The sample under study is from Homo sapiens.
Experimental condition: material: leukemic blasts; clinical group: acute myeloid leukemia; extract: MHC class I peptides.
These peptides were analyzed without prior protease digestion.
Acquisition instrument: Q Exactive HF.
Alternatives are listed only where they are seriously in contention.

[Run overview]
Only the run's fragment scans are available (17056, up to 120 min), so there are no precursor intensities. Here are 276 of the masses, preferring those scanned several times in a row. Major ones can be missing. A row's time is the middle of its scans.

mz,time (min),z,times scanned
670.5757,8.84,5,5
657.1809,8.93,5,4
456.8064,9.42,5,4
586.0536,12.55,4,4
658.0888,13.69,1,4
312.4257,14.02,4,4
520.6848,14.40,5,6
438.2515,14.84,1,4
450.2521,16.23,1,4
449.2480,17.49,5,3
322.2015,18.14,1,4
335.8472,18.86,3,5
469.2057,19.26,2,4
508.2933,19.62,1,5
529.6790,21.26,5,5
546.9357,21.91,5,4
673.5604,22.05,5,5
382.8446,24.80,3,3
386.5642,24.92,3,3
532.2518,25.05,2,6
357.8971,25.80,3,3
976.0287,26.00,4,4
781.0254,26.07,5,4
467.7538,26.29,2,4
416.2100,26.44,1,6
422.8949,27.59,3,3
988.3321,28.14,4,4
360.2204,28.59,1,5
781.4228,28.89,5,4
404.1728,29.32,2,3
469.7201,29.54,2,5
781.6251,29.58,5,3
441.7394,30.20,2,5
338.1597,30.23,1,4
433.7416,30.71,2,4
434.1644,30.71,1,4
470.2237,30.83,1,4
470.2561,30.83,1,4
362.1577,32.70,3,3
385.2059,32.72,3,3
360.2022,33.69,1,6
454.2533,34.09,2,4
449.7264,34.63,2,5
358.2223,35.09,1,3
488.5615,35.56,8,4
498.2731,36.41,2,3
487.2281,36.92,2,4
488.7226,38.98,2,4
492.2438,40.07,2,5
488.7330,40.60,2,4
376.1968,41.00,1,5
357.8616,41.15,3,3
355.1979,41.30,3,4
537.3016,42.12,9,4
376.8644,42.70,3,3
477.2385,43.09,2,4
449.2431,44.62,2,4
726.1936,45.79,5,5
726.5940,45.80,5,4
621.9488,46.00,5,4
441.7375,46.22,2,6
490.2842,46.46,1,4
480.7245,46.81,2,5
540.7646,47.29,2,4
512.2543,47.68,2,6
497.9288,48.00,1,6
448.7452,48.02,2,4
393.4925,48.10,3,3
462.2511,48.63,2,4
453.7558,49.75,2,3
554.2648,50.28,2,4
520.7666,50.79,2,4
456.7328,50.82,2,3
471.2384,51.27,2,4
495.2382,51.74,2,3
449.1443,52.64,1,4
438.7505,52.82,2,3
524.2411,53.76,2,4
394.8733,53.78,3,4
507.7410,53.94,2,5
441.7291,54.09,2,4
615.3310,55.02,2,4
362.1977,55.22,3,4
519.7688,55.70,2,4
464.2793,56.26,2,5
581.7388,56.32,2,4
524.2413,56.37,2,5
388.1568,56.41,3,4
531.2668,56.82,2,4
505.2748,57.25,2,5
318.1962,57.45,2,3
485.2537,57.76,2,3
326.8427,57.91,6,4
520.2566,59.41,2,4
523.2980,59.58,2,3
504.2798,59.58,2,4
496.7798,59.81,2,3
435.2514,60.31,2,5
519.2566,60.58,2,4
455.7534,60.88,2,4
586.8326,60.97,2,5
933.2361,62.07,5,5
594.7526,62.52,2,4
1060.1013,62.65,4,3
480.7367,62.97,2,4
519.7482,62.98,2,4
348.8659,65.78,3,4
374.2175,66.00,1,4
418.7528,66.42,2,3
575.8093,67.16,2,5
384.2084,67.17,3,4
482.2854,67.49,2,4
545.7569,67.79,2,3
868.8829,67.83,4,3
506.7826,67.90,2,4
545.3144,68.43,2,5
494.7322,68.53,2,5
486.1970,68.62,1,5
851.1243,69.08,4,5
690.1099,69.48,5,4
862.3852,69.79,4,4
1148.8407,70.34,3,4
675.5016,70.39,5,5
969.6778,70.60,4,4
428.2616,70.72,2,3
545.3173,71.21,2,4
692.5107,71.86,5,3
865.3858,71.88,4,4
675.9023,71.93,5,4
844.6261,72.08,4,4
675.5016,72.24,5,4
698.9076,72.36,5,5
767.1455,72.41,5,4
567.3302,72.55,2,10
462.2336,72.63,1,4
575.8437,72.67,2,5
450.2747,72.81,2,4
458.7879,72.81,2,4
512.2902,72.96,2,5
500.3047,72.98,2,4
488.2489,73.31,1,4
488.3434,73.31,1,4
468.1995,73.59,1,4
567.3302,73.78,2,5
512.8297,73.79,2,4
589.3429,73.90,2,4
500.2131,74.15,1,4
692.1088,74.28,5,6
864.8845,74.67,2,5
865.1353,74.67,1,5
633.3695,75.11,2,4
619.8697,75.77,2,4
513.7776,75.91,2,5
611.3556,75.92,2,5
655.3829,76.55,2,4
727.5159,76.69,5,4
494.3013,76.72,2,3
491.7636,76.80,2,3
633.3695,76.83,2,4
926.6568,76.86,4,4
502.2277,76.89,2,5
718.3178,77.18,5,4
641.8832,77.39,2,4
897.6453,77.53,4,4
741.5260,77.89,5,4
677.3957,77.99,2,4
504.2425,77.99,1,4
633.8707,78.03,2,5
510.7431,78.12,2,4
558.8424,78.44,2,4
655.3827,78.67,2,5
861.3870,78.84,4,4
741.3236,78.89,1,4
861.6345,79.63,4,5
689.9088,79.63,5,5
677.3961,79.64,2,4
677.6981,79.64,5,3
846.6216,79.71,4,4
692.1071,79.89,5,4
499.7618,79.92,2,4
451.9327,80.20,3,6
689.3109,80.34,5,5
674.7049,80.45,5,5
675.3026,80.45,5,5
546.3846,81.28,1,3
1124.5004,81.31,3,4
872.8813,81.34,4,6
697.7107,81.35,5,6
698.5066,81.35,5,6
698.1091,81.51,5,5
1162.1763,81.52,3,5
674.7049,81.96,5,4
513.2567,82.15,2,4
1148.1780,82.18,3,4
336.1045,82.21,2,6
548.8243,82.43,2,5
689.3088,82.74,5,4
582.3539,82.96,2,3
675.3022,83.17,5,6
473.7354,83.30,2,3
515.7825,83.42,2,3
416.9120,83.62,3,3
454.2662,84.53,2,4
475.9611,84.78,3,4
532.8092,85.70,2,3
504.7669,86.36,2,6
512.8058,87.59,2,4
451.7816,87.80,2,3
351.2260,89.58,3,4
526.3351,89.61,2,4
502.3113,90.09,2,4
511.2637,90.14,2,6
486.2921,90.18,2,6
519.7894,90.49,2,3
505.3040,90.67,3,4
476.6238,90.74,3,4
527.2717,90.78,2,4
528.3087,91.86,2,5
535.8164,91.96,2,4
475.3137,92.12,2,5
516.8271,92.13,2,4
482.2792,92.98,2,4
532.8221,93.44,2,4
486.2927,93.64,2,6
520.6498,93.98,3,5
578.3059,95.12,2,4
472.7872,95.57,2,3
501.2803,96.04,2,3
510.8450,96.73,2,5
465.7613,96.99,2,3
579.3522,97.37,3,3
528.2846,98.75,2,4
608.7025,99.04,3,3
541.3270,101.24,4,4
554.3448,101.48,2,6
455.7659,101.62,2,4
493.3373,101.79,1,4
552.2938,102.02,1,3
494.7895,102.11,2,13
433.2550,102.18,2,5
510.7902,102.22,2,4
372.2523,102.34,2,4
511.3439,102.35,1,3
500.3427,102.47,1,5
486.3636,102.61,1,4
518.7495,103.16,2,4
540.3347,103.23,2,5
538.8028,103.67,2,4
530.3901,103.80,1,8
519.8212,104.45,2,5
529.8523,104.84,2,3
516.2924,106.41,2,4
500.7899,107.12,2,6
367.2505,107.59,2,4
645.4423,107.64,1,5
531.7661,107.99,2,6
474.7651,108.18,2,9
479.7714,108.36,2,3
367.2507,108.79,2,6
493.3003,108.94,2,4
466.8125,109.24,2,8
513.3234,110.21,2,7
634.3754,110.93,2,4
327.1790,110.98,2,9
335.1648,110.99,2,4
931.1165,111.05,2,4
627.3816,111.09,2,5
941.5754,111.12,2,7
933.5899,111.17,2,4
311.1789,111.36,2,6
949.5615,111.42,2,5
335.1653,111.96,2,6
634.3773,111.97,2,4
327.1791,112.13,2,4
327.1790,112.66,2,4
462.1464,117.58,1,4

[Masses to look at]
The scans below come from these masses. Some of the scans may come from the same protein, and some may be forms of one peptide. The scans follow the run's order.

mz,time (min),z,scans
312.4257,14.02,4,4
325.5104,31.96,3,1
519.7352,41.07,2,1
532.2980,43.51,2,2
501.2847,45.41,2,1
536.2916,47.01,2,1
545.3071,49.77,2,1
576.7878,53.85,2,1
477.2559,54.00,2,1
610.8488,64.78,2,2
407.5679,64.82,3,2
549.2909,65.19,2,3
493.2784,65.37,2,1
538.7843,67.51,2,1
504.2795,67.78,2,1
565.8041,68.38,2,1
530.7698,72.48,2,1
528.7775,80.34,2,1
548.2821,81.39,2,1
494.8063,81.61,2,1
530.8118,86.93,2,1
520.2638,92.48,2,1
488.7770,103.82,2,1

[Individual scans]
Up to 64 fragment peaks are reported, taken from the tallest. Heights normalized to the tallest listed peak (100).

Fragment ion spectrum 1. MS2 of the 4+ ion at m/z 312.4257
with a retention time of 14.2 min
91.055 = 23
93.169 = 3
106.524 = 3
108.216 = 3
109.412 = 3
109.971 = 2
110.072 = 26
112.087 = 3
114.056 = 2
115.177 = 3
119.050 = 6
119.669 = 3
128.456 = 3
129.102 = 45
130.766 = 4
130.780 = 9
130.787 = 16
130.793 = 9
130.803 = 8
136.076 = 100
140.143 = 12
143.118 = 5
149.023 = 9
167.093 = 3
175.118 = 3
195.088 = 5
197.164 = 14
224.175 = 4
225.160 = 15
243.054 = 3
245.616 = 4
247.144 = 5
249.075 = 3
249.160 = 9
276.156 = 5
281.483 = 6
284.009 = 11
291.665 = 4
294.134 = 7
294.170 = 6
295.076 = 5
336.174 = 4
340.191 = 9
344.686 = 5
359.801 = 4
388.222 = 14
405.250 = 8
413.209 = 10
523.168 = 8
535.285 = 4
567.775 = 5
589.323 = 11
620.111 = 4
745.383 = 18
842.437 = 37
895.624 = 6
Fragment annotation:
110.072 H immonium
112.087 R-NH3 immonium
136.076 Y immonium
167.093 internal GH-CO
195.088 internal GH
224.175 b2-H2O
225.160 b2-NH3
276.156 y4^2+
281.483 y7^3+
336.174 y5-NH3^2+
344.686 y5^2+
388.222 b3-NH3
405.250 b3
413.209 y7-NH3^2+
745.383 y6
842.437 y7
Top hit: KIYPGHGRRY (confidence 90%)
Source protein: Large ribosomal subunit protein eL24 (RPL24, P83731)

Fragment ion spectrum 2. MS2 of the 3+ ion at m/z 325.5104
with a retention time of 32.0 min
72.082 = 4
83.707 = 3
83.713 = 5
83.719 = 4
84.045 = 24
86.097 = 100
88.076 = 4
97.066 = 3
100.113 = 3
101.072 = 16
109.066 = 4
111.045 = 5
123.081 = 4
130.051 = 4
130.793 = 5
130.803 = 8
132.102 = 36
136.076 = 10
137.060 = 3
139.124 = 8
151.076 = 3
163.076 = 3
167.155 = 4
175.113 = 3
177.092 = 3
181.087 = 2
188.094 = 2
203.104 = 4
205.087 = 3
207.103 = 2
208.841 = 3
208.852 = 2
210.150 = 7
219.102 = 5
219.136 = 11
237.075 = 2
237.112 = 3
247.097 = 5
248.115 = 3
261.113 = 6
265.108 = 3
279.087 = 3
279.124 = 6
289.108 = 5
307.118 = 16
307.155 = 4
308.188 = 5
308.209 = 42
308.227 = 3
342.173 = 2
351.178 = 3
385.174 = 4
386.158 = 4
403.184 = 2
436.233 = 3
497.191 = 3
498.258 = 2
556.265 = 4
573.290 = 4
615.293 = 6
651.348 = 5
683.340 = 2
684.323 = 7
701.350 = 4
Fragment annotation:
84.045 Q-NH3 immonium
86.097 L/I immonium
101.072 a1
132.102 y1
248.115 b2-H2O
342.173 b6-H2O^2+
351.178 b6^2+
385.174 b3-H2O
386.158 b3-NH3
403.184 b3
436.233 internal HLGQ
498.258 b4-H2O
556.265 b5-NH3
573.290 b5
683.340 b6-H2O
684.323 b6-NH3
701.350 b6
Top hit: QHHLGQAAL (confidence 99%)
Source protein: Myocyte-specific enhancer factor 2A (MEF2A, Q02078)

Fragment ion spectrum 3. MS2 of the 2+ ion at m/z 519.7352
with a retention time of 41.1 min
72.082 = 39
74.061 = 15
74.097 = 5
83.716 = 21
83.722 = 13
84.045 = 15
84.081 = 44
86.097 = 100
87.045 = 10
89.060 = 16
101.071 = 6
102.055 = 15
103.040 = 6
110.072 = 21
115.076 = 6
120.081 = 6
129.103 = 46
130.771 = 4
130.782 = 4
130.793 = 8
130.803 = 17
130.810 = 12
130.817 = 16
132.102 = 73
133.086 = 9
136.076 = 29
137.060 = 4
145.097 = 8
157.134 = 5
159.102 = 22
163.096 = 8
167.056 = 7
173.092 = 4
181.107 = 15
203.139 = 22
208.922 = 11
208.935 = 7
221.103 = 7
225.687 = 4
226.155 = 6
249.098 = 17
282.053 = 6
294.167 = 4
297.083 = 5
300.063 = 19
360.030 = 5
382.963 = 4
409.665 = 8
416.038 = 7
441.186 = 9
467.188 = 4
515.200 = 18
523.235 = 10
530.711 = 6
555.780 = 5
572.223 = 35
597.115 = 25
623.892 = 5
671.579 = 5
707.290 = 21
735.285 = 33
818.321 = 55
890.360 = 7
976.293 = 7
Fragment annotation:
74.061 T immonium
84.045 a1
86.097 L/I immonium
101.071 Q immonium
102.055 E immonium
110.072 H immonium
132.102 y1
136.076 Y immonium
145.097 internal TA-CO
173.092 internal TA
203.139 y2
221.103 a2
249.098 b2
409.665 b7-H2O^2+
515.200 b4
572.223 b5
707.290 a6
735.285 b6
818.321 b7-H2O
Top hit: [Gln->pyro-Glu]-QHEHGYTAL (confidence 99%)
Source protein: Ankyrin repeat and MYND domain-containing protein 2 (ANKMY2, Q8IV38)

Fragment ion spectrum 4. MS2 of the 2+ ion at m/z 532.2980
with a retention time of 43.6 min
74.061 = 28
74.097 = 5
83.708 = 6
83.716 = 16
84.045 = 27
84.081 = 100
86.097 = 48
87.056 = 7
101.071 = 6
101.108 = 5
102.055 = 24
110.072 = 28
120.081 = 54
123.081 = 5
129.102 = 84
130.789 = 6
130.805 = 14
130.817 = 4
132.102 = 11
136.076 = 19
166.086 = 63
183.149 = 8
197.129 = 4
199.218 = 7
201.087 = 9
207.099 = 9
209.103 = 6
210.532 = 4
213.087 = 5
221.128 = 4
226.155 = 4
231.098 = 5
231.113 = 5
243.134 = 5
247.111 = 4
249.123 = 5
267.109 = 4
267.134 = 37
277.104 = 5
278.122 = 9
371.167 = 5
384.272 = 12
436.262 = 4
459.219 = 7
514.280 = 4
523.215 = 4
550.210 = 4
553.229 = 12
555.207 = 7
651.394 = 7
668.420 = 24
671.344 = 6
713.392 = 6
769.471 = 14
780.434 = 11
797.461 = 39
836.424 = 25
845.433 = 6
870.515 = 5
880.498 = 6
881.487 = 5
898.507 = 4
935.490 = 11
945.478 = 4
Fragment annotation:
74.061 T immonium
84.045 E-H2O immonium
84.081 K-NH3 immonium
101.071 Q immonium
101.108 a1
102.055 E immonium
120.081 F immonium
166.086 y1
249.123 y2-H2O
267.134 y2
384.272 b3
651.394 b6-NH3
668.420 b6
769.471 a7
780.434 b7-NH3
797.461 b7
836.424 y7
870.515 a8
880.498 b8-H2O
881.487 b8-NH3
898.507 b8
935.490 y8
Top hit: KVRVGQETF (confidence 99%)
Source protein: Ubiquinol-cytochrome c reductase complex assembly factor 5 (UQCC5, Q8WVI0)

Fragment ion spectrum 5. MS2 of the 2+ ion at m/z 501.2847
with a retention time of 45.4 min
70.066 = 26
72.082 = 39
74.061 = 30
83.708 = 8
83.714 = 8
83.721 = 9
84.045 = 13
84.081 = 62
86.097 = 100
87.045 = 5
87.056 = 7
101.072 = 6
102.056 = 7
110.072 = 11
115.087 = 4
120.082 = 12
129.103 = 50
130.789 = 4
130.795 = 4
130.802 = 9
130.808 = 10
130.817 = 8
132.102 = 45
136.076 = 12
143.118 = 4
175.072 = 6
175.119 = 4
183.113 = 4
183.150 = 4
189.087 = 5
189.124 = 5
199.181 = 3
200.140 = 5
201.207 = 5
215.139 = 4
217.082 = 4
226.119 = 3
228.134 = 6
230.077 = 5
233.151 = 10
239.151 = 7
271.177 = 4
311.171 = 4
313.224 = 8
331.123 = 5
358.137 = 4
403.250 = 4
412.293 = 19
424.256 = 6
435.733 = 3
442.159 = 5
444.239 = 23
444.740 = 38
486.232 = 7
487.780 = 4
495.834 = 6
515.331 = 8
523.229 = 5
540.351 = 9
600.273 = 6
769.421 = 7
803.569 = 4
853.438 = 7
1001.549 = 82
Fragment annotation:
72.082 V immonium
74.061 T immonium
84.045 Q-NH3 immonium
84.081 K-NH3 immonium
86.097 L/I immonium
87.056 N immonium
101.072 Q immonium
132.102 y1
183.113 b2-NH3
200.140 b2
215.139 y2-H2O
233.151 y2
313.224 b3
331.123 internal NDT
358.137 internal QND
412.293 b4
540.351 b5
769.421 b7
853.438 b8-NH3
Top hit: KALVQNDTL (confidence 99%)
Source protein: Histone H1.10 (H1-10, Q92522)

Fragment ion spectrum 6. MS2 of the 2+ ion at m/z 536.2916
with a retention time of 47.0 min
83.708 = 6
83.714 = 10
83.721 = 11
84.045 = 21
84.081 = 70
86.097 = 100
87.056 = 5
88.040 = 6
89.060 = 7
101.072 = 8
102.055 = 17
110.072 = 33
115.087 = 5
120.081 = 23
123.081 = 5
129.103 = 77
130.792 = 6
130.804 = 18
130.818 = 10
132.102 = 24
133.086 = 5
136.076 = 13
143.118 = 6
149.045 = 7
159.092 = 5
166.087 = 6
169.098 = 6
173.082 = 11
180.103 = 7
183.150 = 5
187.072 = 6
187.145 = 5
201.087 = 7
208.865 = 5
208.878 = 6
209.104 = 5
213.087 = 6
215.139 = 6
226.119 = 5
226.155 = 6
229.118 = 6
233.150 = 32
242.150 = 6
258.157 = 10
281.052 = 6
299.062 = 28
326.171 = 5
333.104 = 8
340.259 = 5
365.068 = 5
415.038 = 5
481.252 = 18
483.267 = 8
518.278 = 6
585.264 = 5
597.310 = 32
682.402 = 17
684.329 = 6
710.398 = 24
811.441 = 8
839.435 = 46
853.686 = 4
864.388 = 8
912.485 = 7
Fragment annotation:
84.045 E-H2O immonium
86.097 L/I immonium
87.056 N immonium
101.072 Q immonium
102.055 E immonium
132.102 y1
215.139 y2-H2O
233.150 y2
258.157 b2
483.267 b4
597.310 b5
682.402 a6
710.398 b6
811.441 a7
839.435 b7
Top hit: TRPQNIETL (confidence 99%)
Source protein: Sperm-associated antigen 6 (SPAG6, O75602)

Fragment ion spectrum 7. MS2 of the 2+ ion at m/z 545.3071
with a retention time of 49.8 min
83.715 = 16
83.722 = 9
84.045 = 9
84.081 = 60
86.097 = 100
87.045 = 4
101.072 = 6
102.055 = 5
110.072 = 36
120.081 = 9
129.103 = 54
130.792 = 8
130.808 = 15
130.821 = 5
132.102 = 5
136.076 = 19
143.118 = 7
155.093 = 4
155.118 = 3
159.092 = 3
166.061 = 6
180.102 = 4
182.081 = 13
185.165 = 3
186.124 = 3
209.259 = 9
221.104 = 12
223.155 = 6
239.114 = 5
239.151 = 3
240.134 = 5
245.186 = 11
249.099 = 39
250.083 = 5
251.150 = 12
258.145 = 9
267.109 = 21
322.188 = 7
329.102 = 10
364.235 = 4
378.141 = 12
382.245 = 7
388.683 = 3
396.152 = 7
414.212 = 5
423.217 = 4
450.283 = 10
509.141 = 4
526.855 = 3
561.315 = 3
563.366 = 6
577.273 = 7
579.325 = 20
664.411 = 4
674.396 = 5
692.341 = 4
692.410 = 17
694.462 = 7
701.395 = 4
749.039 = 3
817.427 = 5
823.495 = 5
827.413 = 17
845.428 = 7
Fragment annotation:
84.045 E-H2O immonium
84.081 K-NH3 immonium
86.097 L/I immonium
102.055 a1
110.072 H immonium
132.102 y1
223.155 internal LH-CO
239.114 a2
240.134 internal EK-H2O
245.186 y2
249.099 b2-H2O
251.150 internal LH
258.145 internal EK
267.109 b2
322.188 internal ALH
364.235 y3-H2O
378.141 b3-H2O
382.245 y3
396.152 b3
414.212 b7-H2O^2+
423.217 b7^2+
450.283 internal KALH
577.273 b5-H2O
694.462 y6
817.427 a7
827.413 b7-H2O
845.428 b7
Top hit: EHEKALHIL (confidence 99%)
Source protein: Transforming growth factor-beta receptor-associated protein 1 (TGFBRAP1, Q8WUH2)

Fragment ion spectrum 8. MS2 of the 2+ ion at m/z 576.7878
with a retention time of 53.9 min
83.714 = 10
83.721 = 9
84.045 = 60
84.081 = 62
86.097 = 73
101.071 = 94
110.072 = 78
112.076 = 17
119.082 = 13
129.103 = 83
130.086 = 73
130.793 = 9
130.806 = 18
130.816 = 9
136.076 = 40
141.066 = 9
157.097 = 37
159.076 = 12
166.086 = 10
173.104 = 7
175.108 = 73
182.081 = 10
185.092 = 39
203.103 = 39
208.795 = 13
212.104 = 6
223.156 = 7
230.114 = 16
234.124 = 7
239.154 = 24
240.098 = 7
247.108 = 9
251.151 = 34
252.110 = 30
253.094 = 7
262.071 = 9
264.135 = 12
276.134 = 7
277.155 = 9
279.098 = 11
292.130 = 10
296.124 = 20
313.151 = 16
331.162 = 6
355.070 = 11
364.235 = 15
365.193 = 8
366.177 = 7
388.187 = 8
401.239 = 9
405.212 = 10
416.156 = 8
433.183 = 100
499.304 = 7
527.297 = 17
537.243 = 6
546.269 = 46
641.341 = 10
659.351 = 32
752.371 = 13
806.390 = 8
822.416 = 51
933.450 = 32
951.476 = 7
Fragment annotation:
84.045 Q-NH3 immonium
86.097 L/I immonium
101.071 Q immonium
110.072 H immonium
136.076 Y immonium
175.108 a2
182.081 y1
185.092 b2-H2O
203.103 b2
212.104 internal TQ-H2O
223.156 internal IH-CO
230.114 internal TQ
251.151 internal IH
252.110 internal HN
264.135 internal QY-CO
277.155 internal YI
279.098 y2-NH3
292.130 internal QY
296.124 y2
313.151 b3-H2O
331.162 b3
364.235 internal IIH
365.193 internal IHN
405.212 internal QYI
416.156 y3-NH3
433.183 y3
527.297 internal YIIH
546.269 y4
659.351 y5
822.416 y6
933.450 y7-NH3
Top hit: TTQYIIHNY (confidence 99%)
Source protein: Transforming growth factor-beta receptor-associated protein 1 (TGFBRAP1, Q8WUH2)

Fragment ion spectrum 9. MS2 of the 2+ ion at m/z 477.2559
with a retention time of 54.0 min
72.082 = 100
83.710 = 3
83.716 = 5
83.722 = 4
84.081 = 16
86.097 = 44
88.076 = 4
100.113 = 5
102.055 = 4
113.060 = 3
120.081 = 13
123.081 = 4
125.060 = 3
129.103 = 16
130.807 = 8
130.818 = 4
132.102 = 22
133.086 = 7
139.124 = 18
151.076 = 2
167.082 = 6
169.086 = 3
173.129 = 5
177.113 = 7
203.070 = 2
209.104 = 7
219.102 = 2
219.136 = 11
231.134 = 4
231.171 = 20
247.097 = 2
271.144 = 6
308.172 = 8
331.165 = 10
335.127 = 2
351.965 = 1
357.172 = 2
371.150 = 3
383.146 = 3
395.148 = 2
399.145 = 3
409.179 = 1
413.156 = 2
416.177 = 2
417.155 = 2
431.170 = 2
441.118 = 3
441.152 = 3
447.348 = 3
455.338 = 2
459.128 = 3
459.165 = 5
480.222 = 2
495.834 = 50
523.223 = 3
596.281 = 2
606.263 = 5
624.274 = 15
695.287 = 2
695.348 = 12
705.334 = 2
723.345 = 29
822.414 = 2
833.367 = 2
Fragment annotation:
72.082 V immonium
86.097 L/I immonium
132.102 y1
209.104 b2
231.171 y2
308.172 b3
480.222 b5
596.281 a7
606.263 b7-H2O
624.274 b7
695.348 a8
705.334 b8-H2O
723.345 b8
822.414 b9
Top hit: AHVGDSGVVL (confidence 99%)
Source protein: Protein phosphatase 1D (PPM1D, O15297)

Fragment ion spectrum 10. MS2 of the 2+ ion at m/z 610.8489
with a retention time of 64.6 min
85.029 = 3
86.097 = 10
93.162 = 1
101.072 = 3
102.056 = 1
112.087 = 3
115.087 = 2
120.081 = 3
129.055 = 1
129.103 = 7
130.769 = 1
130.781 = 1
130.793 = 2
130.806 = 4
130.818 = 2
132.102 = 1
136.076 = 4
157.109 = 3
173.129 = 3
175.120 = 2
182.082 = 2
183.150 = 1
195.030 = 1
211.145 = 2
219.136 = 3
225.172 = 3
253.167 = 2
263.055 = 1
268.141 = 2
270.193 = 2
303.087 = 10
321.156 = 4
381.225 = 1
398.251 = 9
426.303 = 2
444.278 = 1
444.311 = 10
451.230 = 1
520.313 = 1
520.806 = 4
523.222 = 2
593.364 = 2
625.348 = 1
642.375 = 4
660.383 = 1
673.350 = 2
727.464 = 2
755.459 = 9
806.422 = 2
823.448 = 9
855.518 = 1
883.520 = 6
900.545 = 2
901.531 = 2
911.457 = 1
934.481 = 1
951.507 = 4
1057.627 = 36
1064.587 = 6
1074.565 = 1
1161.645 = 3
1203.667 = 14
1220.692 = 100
Fragment annotation:
86.097 L/I immonium
101.072 Q immonium
112.087 R-NH3 immonium
120.081 F immonium
136.076 Y immonium
182.082 y1
253.167 b2-NH3
270.193 b2
321.156 y2-NH3
381.225 b3-NH3
398.251 b3
520.313 b8^2+
625.348 b5-NH3
642.375 b5
727.464 a6
755.459 b6
806.422 y6-NH3
823.448 y6
855.518 a7
883.520 b7
934.481 y7-NH3
951.507 y7
1064.587 y8
1220.692 precursor
Top hit: RLQPFLQRY (confidence 99%)
Source protein: Large proline-rich protein BAG6 (BAG6, P46379)

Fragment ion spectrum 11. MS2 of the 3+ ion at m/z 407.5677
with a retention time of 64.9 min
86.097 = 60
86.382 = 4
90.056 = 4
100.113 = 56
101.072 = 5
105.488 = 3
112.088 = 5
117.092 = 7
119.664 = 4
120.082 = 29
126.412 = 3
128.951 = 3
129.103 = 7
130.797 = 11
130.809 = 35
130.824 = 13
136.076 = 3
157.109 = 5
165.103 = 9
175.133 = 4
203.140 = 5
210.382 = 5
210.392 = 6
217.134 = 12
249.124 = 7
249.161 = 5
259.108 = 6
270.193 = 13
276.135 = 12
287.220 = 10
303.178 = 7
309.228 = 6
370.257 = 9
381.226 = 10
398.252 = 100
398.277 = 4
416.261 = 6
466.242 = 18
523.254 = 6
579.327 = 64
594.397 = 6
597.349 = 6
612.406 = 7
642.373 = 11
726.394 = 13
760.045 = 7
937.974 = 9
Same neutral mass as scan 10, at another charge and at about the same time. Shared peaks include that scan's b2, b3 and b5.
Fragment annotation:
86.097 L/I immonium
101.072 Q immonium
112.088 R-NH3 immonium
120.082 F immonium
136.076 Y immonium
270.193 b2
370.257 a3
381.226 b3-NH3
398.252 b3
466.242 y3
579.327 y4
642.373 b5
726.394 y5
Top hit: RLQPFLQRY (confidence 99%)
Source protein: Large proline-rich protein BAG6 (BAG6, P46379)

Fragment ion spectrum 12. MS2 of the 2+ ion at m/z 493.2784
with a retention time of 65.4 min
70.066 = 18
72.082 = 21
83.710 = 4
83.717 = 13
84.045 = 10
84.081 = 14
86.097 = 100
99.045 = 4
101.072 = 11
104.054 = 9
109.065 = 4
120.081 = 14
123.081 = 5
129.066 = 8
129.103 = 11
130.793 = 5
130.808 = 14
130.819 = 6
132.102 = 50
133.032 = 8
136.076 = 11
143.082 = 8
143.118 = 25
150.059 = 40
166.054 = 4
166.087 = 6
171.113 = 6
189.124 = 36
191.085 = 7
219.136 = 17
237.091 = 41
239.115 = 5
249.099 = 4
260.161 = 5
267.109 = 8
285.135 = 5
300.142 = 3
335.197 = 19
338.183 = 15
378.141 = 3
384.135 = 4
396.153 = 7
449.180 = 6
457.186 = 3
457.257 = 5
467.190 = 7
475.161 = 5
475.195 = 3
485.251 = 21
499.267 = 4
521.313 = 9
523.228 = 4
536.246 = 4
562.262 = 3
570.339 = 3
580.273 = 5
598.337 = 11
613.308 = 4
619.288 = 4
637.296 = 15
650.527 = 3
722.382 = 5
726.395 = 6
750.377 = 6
Fragment annotation:
72.082 V immonium
84.045 Q-NH3 immonium
86.097 L/I immonium
101.072 Q immonium
120.081 F immonium
132.102 y1
171.113 y2-H2O
189.124 y2
260.161 y3
338.183 b3
457.257 a4
485.251 b4
499.267 internal THFI
570.339 a5
598.337 b5
726.395 b6
Top hit: VTHFIQAGL (confidence 99%)
Source protein: Bax inhibitor 1 (TMBIM6, P55061)
Looks chimeric with: EHEALGISM [z=2] - y1 150.059, y2 237.091, b2 267.109, b3 396.153, b4 467.190, b5 580.273, b6 637.296, b7 750.377

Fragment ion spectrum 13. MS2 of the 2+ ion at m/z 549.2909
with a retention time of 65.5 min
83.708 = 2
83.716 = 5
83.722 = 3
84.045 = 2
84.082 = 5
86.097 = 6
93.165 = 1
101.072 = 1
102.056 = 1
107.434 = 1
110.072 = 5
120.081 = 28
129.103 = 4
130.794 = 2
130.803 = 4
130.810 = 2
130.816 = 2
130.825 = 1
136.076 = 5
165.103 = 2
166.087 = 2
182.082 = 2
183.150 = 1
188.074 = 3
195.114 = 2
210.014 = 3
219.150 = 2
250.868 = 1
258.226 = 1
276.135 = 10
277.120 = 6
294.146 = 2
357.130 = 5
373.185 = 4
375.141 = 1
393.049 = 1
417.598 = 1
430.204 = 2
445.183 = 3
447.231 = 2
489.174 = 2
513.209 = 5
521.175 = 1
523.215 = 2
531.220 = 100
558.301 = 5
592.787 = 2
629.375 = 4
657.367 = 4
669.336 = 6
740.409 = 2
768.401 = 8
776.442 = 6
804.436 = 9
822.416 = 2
Fragment annotation:
84.045 Q-NH3 immonium
84.082 K-NH3 immonium
101.072 Q immonium
120.081 F immonium
166.087 y1
276.135 y2-H2O
277.120 y2-NH3
294.146 y2
373.185 b3
430.204 b4
558.301 b5
629.375 a6
657.367 b6
776.442 a7
804.436 b7
822.416 y7-H2O
Top hit: RTDGKVFQF (confidence 99%)
Source protein: Large ribosomal subunit protein eL24 (RPL24, P83731)

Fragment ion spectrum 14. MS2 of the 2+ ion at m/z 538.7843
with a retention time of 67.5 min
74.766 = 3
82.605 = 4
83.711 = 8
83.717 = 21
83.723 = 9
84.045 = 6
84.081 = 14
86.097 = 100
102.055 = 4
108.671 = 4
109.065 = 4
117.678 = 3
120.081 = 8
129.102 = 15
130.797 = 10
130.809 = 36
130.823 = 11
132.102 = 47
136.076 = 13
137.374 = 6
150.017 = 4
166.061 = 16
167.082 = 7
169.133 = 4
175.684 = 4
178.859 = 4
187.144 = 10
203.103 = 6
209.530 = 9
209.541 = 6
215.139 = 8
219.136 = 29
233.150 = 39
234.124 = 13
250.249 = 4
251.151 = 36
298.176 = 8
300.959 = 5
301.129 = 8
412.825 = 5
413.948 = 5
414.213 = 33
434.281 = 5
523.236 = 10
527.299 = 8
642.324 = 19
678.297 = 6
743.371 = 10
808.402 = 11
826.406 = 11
Fragment annotation:
86.097 L/I immonium
132.102 y1
136.076 Y immonium
203.103 internal TT
215.139 y2-H2O
233.150 y2
251.151 b2
301.129 internal HY
414.213 b3
527.299 b4
642.324 b5
743.371 b6
808.402 y7-H2O
Top hit: IHYLDTTTL (confidence 99%)
Source protein: Crk-like protein (CRKL, P46109) (or a close relative)

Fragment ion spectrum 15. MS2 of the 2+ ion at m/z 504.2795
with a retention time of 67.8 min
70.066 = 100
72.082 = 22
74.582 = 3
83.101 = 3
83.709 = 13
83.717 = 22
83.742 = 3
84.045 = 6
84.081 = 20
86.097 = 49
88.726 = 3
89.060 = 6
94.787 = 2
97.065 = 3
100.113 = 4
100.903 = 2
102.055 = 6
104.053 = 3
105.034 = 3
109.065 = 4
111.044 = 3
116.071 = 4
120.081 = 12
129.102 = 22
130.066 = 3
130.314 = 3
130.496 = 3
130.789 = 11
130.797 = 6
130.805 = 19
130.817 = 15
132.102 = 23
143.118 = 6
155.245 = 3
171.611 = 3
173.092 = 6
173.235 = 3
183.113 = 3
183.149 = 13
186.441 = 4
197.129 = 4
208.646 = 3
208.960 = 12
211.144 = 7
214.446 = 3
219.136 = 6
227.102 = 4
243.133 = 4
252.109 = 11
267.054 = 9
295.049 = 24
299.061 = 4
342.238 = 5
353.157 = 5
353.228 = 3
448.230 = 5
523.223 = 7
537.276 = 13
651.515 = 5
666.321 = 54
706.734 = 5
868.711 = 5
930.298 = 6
Fragment annotation:
70.066 P immonium
84.045 E-H2O immonium
86.097 L/I immonium
102.055 E immonium
132.102 y1
183.149 internal PI-CO
211.144 internal PI
227.102 internal EP
252.109 b2
342.238 y3
353.157 b3
448.230 b4-H2O
537.276 b5
666.321 b6
Top hit: NHTLAEPIL (confidence 99%)
Source protein: Chromodomain-helicase-DNA-binding protein 6 (CHD6, Q8TD26)

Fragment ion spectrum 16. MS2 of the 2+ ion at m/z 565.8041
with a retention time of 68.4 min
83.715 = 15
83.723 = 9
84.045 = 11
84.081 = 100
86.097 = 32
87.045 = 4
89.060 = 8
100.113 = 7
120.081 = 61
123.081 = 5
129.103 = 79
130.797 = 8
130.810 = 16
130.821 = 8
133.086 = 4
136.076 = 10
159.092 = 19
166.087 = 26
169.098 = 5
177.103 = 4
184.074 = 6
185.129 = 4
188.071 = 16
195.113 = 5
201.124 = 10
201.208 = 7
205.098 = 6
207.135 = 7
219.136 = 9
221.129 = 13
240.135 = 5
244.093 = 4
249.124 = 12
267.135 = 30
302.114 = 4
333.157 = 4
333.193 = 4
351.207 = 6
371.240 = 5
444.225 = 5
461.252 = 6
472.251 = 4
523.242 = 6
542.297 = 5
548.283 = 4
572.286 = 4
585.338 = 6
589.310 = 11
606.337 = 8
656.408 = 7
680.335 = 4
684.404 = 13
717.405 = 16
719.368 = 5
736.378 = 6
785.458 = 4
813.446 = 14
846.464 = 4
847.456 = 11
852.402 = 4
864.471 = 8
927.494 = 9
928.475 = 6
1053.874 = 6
Fragment annotation:
84.045 Q-NH3 immonium
84.081 K-NH3 immonium
120.081 F immonium
166.087 y1
169.098 b2-NH3
249.124 y2-H2O
267.135 y2
333.157 internal GFQ
333.193 b3
444.225 b4-NH3
461.252 b4
542.297 y4
572.286 b5-NH3
589.310 b5
717.405 b6
846.464 b7-H2O
847.456 b7-NH3
864.471 b7
Top hit: KGFQQKFTF (confidence 99%)
Source protein: Diacylglycerol kinase zeta (DGKZ, Q13574)

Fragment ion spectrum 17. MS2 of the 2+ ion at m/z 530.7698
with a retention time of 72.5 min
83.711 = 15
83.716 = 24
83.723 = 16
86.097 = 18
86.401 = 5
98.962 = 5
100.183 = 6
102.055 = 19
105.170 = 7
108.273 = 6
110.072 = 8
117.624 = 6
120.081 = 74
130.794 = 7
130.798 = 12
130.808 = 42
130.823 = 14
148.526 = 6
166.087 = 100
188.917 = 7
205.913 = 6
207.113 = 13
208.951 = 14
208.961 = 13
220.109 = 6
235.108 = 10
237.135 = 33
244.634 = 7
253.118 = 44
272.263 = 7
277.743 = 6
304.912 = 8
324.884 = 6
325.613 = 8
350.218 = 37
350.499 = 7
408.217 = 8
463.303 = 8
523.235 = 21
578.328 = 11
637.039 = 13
Fragment annotation:
86.097 L/I immonium
102.055 E immonium
110.072 H immonium
120.081 F immonium
166.087 y1
235.108 y2-H2O
237.135 b2
253.118 y2
350.218 b3
463.303 b4
578.328 b5
Top hit: VHILDTESF (confidence 99%)
Source protein: Nucleolar GTP-binding protein 2 (GNL2, Q13823)

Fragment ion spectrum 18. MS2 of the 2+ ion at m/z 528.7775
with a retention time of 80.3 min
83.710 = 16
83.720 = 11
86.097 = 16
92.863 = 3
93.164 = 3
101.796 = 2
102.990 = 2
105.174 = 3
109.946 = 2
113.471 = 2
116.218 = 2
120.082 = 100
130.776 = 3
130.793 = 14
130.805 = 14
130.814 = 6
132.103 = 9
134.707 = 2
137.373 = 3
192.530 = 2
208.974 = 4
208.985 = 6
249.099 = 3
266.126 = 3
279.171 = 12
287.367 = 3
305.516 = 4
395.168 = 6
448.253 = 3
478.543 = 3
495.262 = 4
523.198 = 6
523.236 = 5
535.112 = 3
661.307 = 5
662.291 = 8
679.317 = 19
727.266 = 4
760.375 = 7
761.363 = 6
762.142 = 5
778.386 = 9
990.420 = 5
Fragment annotation:
86.097 L/I immonium
120.082 F immonium
132.103 y1
249.099 b2-NH3
266.126 b2
279.171 y2
395.168 b3
661.307 b6-H2O
662.291 b6-NH3
679.317 b6
760.375 b7-H2O
761.363 b7-NH3
778.386 b7
Top hit: QHELGNVFL (confidence 99%)
Source protein: Phosphatidylinositol 3,4,5-trisphosphate-dependent Rac exchanger 1 protein (PREX1, Q8TCU6)

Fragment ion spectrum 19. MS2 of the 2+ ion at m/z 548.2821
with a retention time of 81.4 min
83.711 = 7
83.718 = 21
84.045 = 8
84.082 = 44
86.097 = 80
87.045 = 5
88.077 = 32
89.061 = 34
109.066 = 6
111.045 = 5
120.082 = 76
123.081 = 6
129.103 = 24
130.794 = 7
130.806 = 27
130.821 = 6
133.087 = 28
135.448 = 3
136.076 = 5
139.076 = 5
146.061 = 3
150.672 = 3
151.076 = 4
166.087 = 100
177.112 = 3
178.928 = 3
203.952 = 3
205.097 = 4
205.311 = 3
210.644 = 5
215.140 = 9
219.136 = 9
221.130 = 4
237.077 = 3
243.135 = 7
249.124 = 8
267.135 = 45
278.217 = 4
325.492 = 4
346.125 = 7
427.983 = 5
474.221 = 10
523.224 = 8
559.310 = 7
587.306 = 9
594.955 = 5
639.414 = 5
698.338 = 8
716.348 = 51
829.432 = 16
Fragment annotation:
84.045 E-H2O immonium
84.082 K-NH3 immonium
86.097 L/I immonium
120.082 F immonium
166.087 y1
215.140 internal IT
243.135 internal EI
249.124 y2-H2O
267.135 y2
346.125 internal SEE
474.221 b4
559.310 a5
587.306 b5
698.338 b6-H2O
716.348 b6
829.432 b7
Top hit: KSEEIEITF (confidence 99%)
Source protein: Protein FAM50A (FAM50A, Q14320)

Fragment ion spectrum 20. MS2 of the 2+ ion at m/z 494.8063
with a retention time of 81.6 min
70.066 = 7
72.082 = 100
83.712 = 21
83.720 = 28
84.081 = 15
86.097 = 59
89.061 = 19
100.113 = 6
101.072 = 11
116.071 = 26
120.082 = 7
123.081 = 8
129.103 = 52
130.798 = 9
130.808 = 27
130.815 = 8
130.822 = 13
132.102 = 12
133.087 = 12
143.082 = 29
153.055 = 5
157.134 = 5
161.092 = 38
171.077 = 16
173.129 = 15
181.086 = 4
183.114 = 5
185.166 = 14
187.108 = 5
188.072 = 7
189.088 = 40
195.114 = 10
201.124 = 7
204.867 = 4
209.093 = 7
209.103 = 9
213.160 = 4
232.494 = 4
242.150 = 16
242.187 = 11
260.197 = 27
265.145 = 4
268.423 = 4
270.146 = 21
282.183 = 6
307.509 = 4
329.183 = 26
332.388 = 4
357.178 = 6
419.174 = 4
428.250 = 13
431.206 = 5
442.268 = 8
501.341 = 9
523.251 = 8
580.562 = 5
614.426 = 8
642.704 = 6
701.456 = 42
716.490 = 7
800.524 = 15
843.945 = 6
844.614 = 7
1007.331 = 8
Fragment annotation:
72.082 V immonium
84.081 K-NH3 immonium
86.097 L/I immonium
101.072 Q immonium
132.102 y1
161.092 a2
171.077 b2-H2O
173.129 internal TV-CO
183.114 internal TV-H2O
187.108 internal VS
189.088 b2
201.124 internal TV
242.150 internal IQ
242.187 y2-H2O
260.197 y2
270.146 b3-H2O
329.183 internal SIQ
357.178 b4-H2O
428.250 internal VSIQ
442.268 internal SIQI
501.341 y4
614.426 y5
701.456 y6
800.524 y7
Top hit: STVSIQIKL (confidence 99%)
Source protein: Protein O-GlcNAcase (OGA, O60502)

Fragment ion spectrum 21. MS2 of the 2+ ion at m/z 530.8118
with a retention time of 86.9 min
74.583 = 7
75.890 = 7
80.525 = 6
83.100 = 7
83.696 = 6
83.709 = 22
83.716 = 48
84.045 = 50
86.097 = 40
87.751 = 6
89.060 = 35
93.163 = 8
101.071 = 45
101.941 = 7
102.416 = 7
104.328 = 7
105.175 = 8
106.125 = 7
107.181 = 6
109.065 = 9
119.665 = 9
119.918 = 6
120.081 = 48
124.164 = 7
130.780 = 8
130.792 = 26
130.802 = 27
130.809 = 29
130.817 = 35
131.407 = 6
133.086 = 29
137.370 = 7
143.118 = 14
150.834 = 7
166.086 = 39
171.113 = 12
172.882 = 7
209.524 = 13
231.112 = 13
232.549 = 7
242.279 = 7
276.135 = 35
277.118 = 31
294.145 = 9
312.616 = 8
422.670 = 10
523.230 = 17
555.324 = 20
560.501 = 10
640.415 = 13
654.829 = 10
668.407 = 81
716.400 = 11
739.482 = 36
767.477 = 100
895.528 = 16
Fragment annotation:
84.045 Q-NH3 immonium
86.097 L/I immonium
101.071 Q immonium
120.081 F immonium
143.118 a2
166.086 y1
171.113 b2
276.135 y2-H2O
277.118 y2-NH3
294.145 y2
555.324 b5
640.415 a6
668.407 b6
739.482 a7
767.477 b7
895.528 b8
Top hit: VAIRDIVQF (confidence 99%)
Source protein: Copine-3 (CPNE3, O75131)

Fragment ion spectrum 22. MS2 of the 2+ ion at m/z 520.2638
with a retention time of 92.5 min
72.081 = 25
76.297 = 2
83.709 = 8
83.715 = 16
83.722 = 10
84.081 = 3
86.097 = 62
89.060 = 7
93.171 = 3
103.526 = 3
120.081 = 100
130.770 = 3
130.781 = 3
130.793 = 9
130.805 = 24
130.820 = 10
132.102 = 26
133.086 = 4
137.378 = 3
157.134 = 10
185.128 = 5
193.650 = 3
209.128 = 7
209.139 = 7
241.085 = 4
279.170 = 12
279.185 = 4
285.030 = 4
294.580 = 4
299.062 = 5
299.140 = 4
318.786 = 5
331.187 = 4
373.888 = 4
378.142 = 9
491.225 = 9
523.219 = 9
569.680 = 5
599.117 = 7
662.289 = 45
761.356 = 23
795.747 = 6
Compared with scan 18, this peptide measures about 17.03 Da lighter. Shared peaks include scan 18's y1 and y2. Shifted by that mass: scan 18's b3 to 378.142, b6 to 662.289, b7 to 761.356.
Fragment annotation:
72.081 V immonium
86.097 L/I immonium
120.081 F immonium
132.102 y1
279.170 y2
378.142 b3
491.225 b4
662.289 b6
761.356 b7
Top hit: [Gln->pyro-Glu]-QHELGNVFL (confidence 99%)
Source protein: Phosphatidylinositol 3,4,5-trisphosphate-dependent Rac exchanger 1 protein (PREX1, Q8TCU6)

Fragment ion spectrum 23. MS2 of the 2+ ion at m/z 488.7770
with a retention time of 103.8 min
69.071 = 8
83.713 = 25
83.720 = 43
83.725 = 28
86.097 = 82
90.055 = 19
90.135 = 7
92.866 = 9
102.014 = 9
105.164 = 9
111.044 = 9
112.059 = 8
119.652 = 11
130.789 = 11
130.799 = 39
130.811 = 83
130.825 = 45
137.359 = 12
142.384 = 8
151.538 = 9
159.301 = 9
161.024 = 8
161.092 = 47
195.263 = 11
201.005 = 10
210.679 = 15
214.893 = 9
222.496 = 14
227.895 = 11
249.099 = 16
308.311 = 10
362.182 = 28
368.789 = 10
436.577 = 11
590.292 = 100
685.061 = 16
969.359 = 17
Fragment annotation:
86.097 L/I immonium
90.055 y1
161.092 y2
249.099 b2
362.182 b3
590.292 b5
Top hit: [Gln->pyro-Glu]-QHLLDLIAA (confidence 99%)
Source protein: Nesprin-1 (SYNE1, Q8NF91)

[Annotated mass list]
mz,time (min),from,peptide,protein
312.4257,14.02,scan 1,KIYPGHGRRY,RPL24
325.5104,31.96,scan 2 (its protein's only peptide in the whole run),QHHLGQAAL,MEF2A (rests on one peptide)
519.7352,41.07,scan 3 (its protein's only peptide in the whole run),[Gln->pyro-Glu]-QHEHGYTAL,ANKMY2 (rests on one peptide)
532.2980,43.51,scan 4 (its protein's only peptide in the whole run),KVRVGQETF,UQCC5 (rests on one peptide)
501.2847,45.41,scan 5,KALVQNDTL,H1-10
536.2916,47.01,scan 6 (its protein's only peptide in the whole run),TRPQNIETL,SPAG6 (rests on one peptide)
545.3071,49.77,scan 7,EHEKALHIL,TGFBRAP1
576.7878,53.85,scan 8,TTQYIIHNY,TGFBRAP1
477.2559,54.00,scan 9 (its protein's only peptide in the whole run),AHVGDSGVVL,PPM1D (rests on one peptide)
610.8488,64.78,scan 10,RLQPFLQRY,BAG6
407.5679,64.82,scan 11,RLQPFLQRY,BAG6
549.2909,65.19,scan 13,RTDGKVFQF,RPL24
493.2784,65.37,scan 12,VTHFIQAGL,TMBIM6
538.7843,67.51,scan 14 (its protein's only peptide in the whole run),IHYLDTTTL,CRKL (or a close relative) (rests on one peptide)
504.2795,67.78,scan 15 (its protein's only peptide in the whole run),NHTLAEPIL,CHD6 (rests on one peptide)
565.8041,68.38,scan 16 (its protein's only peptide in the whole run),KGFQQKFTF,DGKZ (rests on one peptide)
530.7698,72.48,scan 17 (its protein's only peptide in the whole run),VHILDTESF,GNL2 (rests on one peptide)
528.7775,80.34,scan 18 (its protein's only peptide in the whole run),QHELGNVFL,PREX1 (rests on one peptide)
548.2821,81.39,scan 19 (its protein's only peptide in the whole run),KSEEIEITF,FAM50A (rests on one peptide)
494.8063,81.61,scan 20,STVSIQIKL,OGA
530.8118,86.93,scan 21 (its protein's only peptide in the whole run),VAIRDIVQF,CPNE3 (rests on one peptide)
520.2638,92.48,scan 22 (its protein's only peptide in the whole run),[Gln->pyro-Glu]-QHELGNVFL,PREX1 (rests on one peptide)
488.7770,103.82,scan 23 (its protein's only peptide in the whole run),[Gln->pyro-Glu]-QHLLDLIAA,SYNE1 (rests on one peptide)

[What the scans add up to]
- Scans 1 and 13: 2 peptides of Large ribosomal subunit protein eL24 (RPL24, P83731). These scans cover residues 12-21 and 23-31 of its 157 residues.
- Scans 7 and 8: 2 peptides of Transforming growth factor-beta receptor-associated protein 1 (TGFBRAP1, Q8WUH2). These scans cover residues 185-193 and 678-686 of its 860 residues.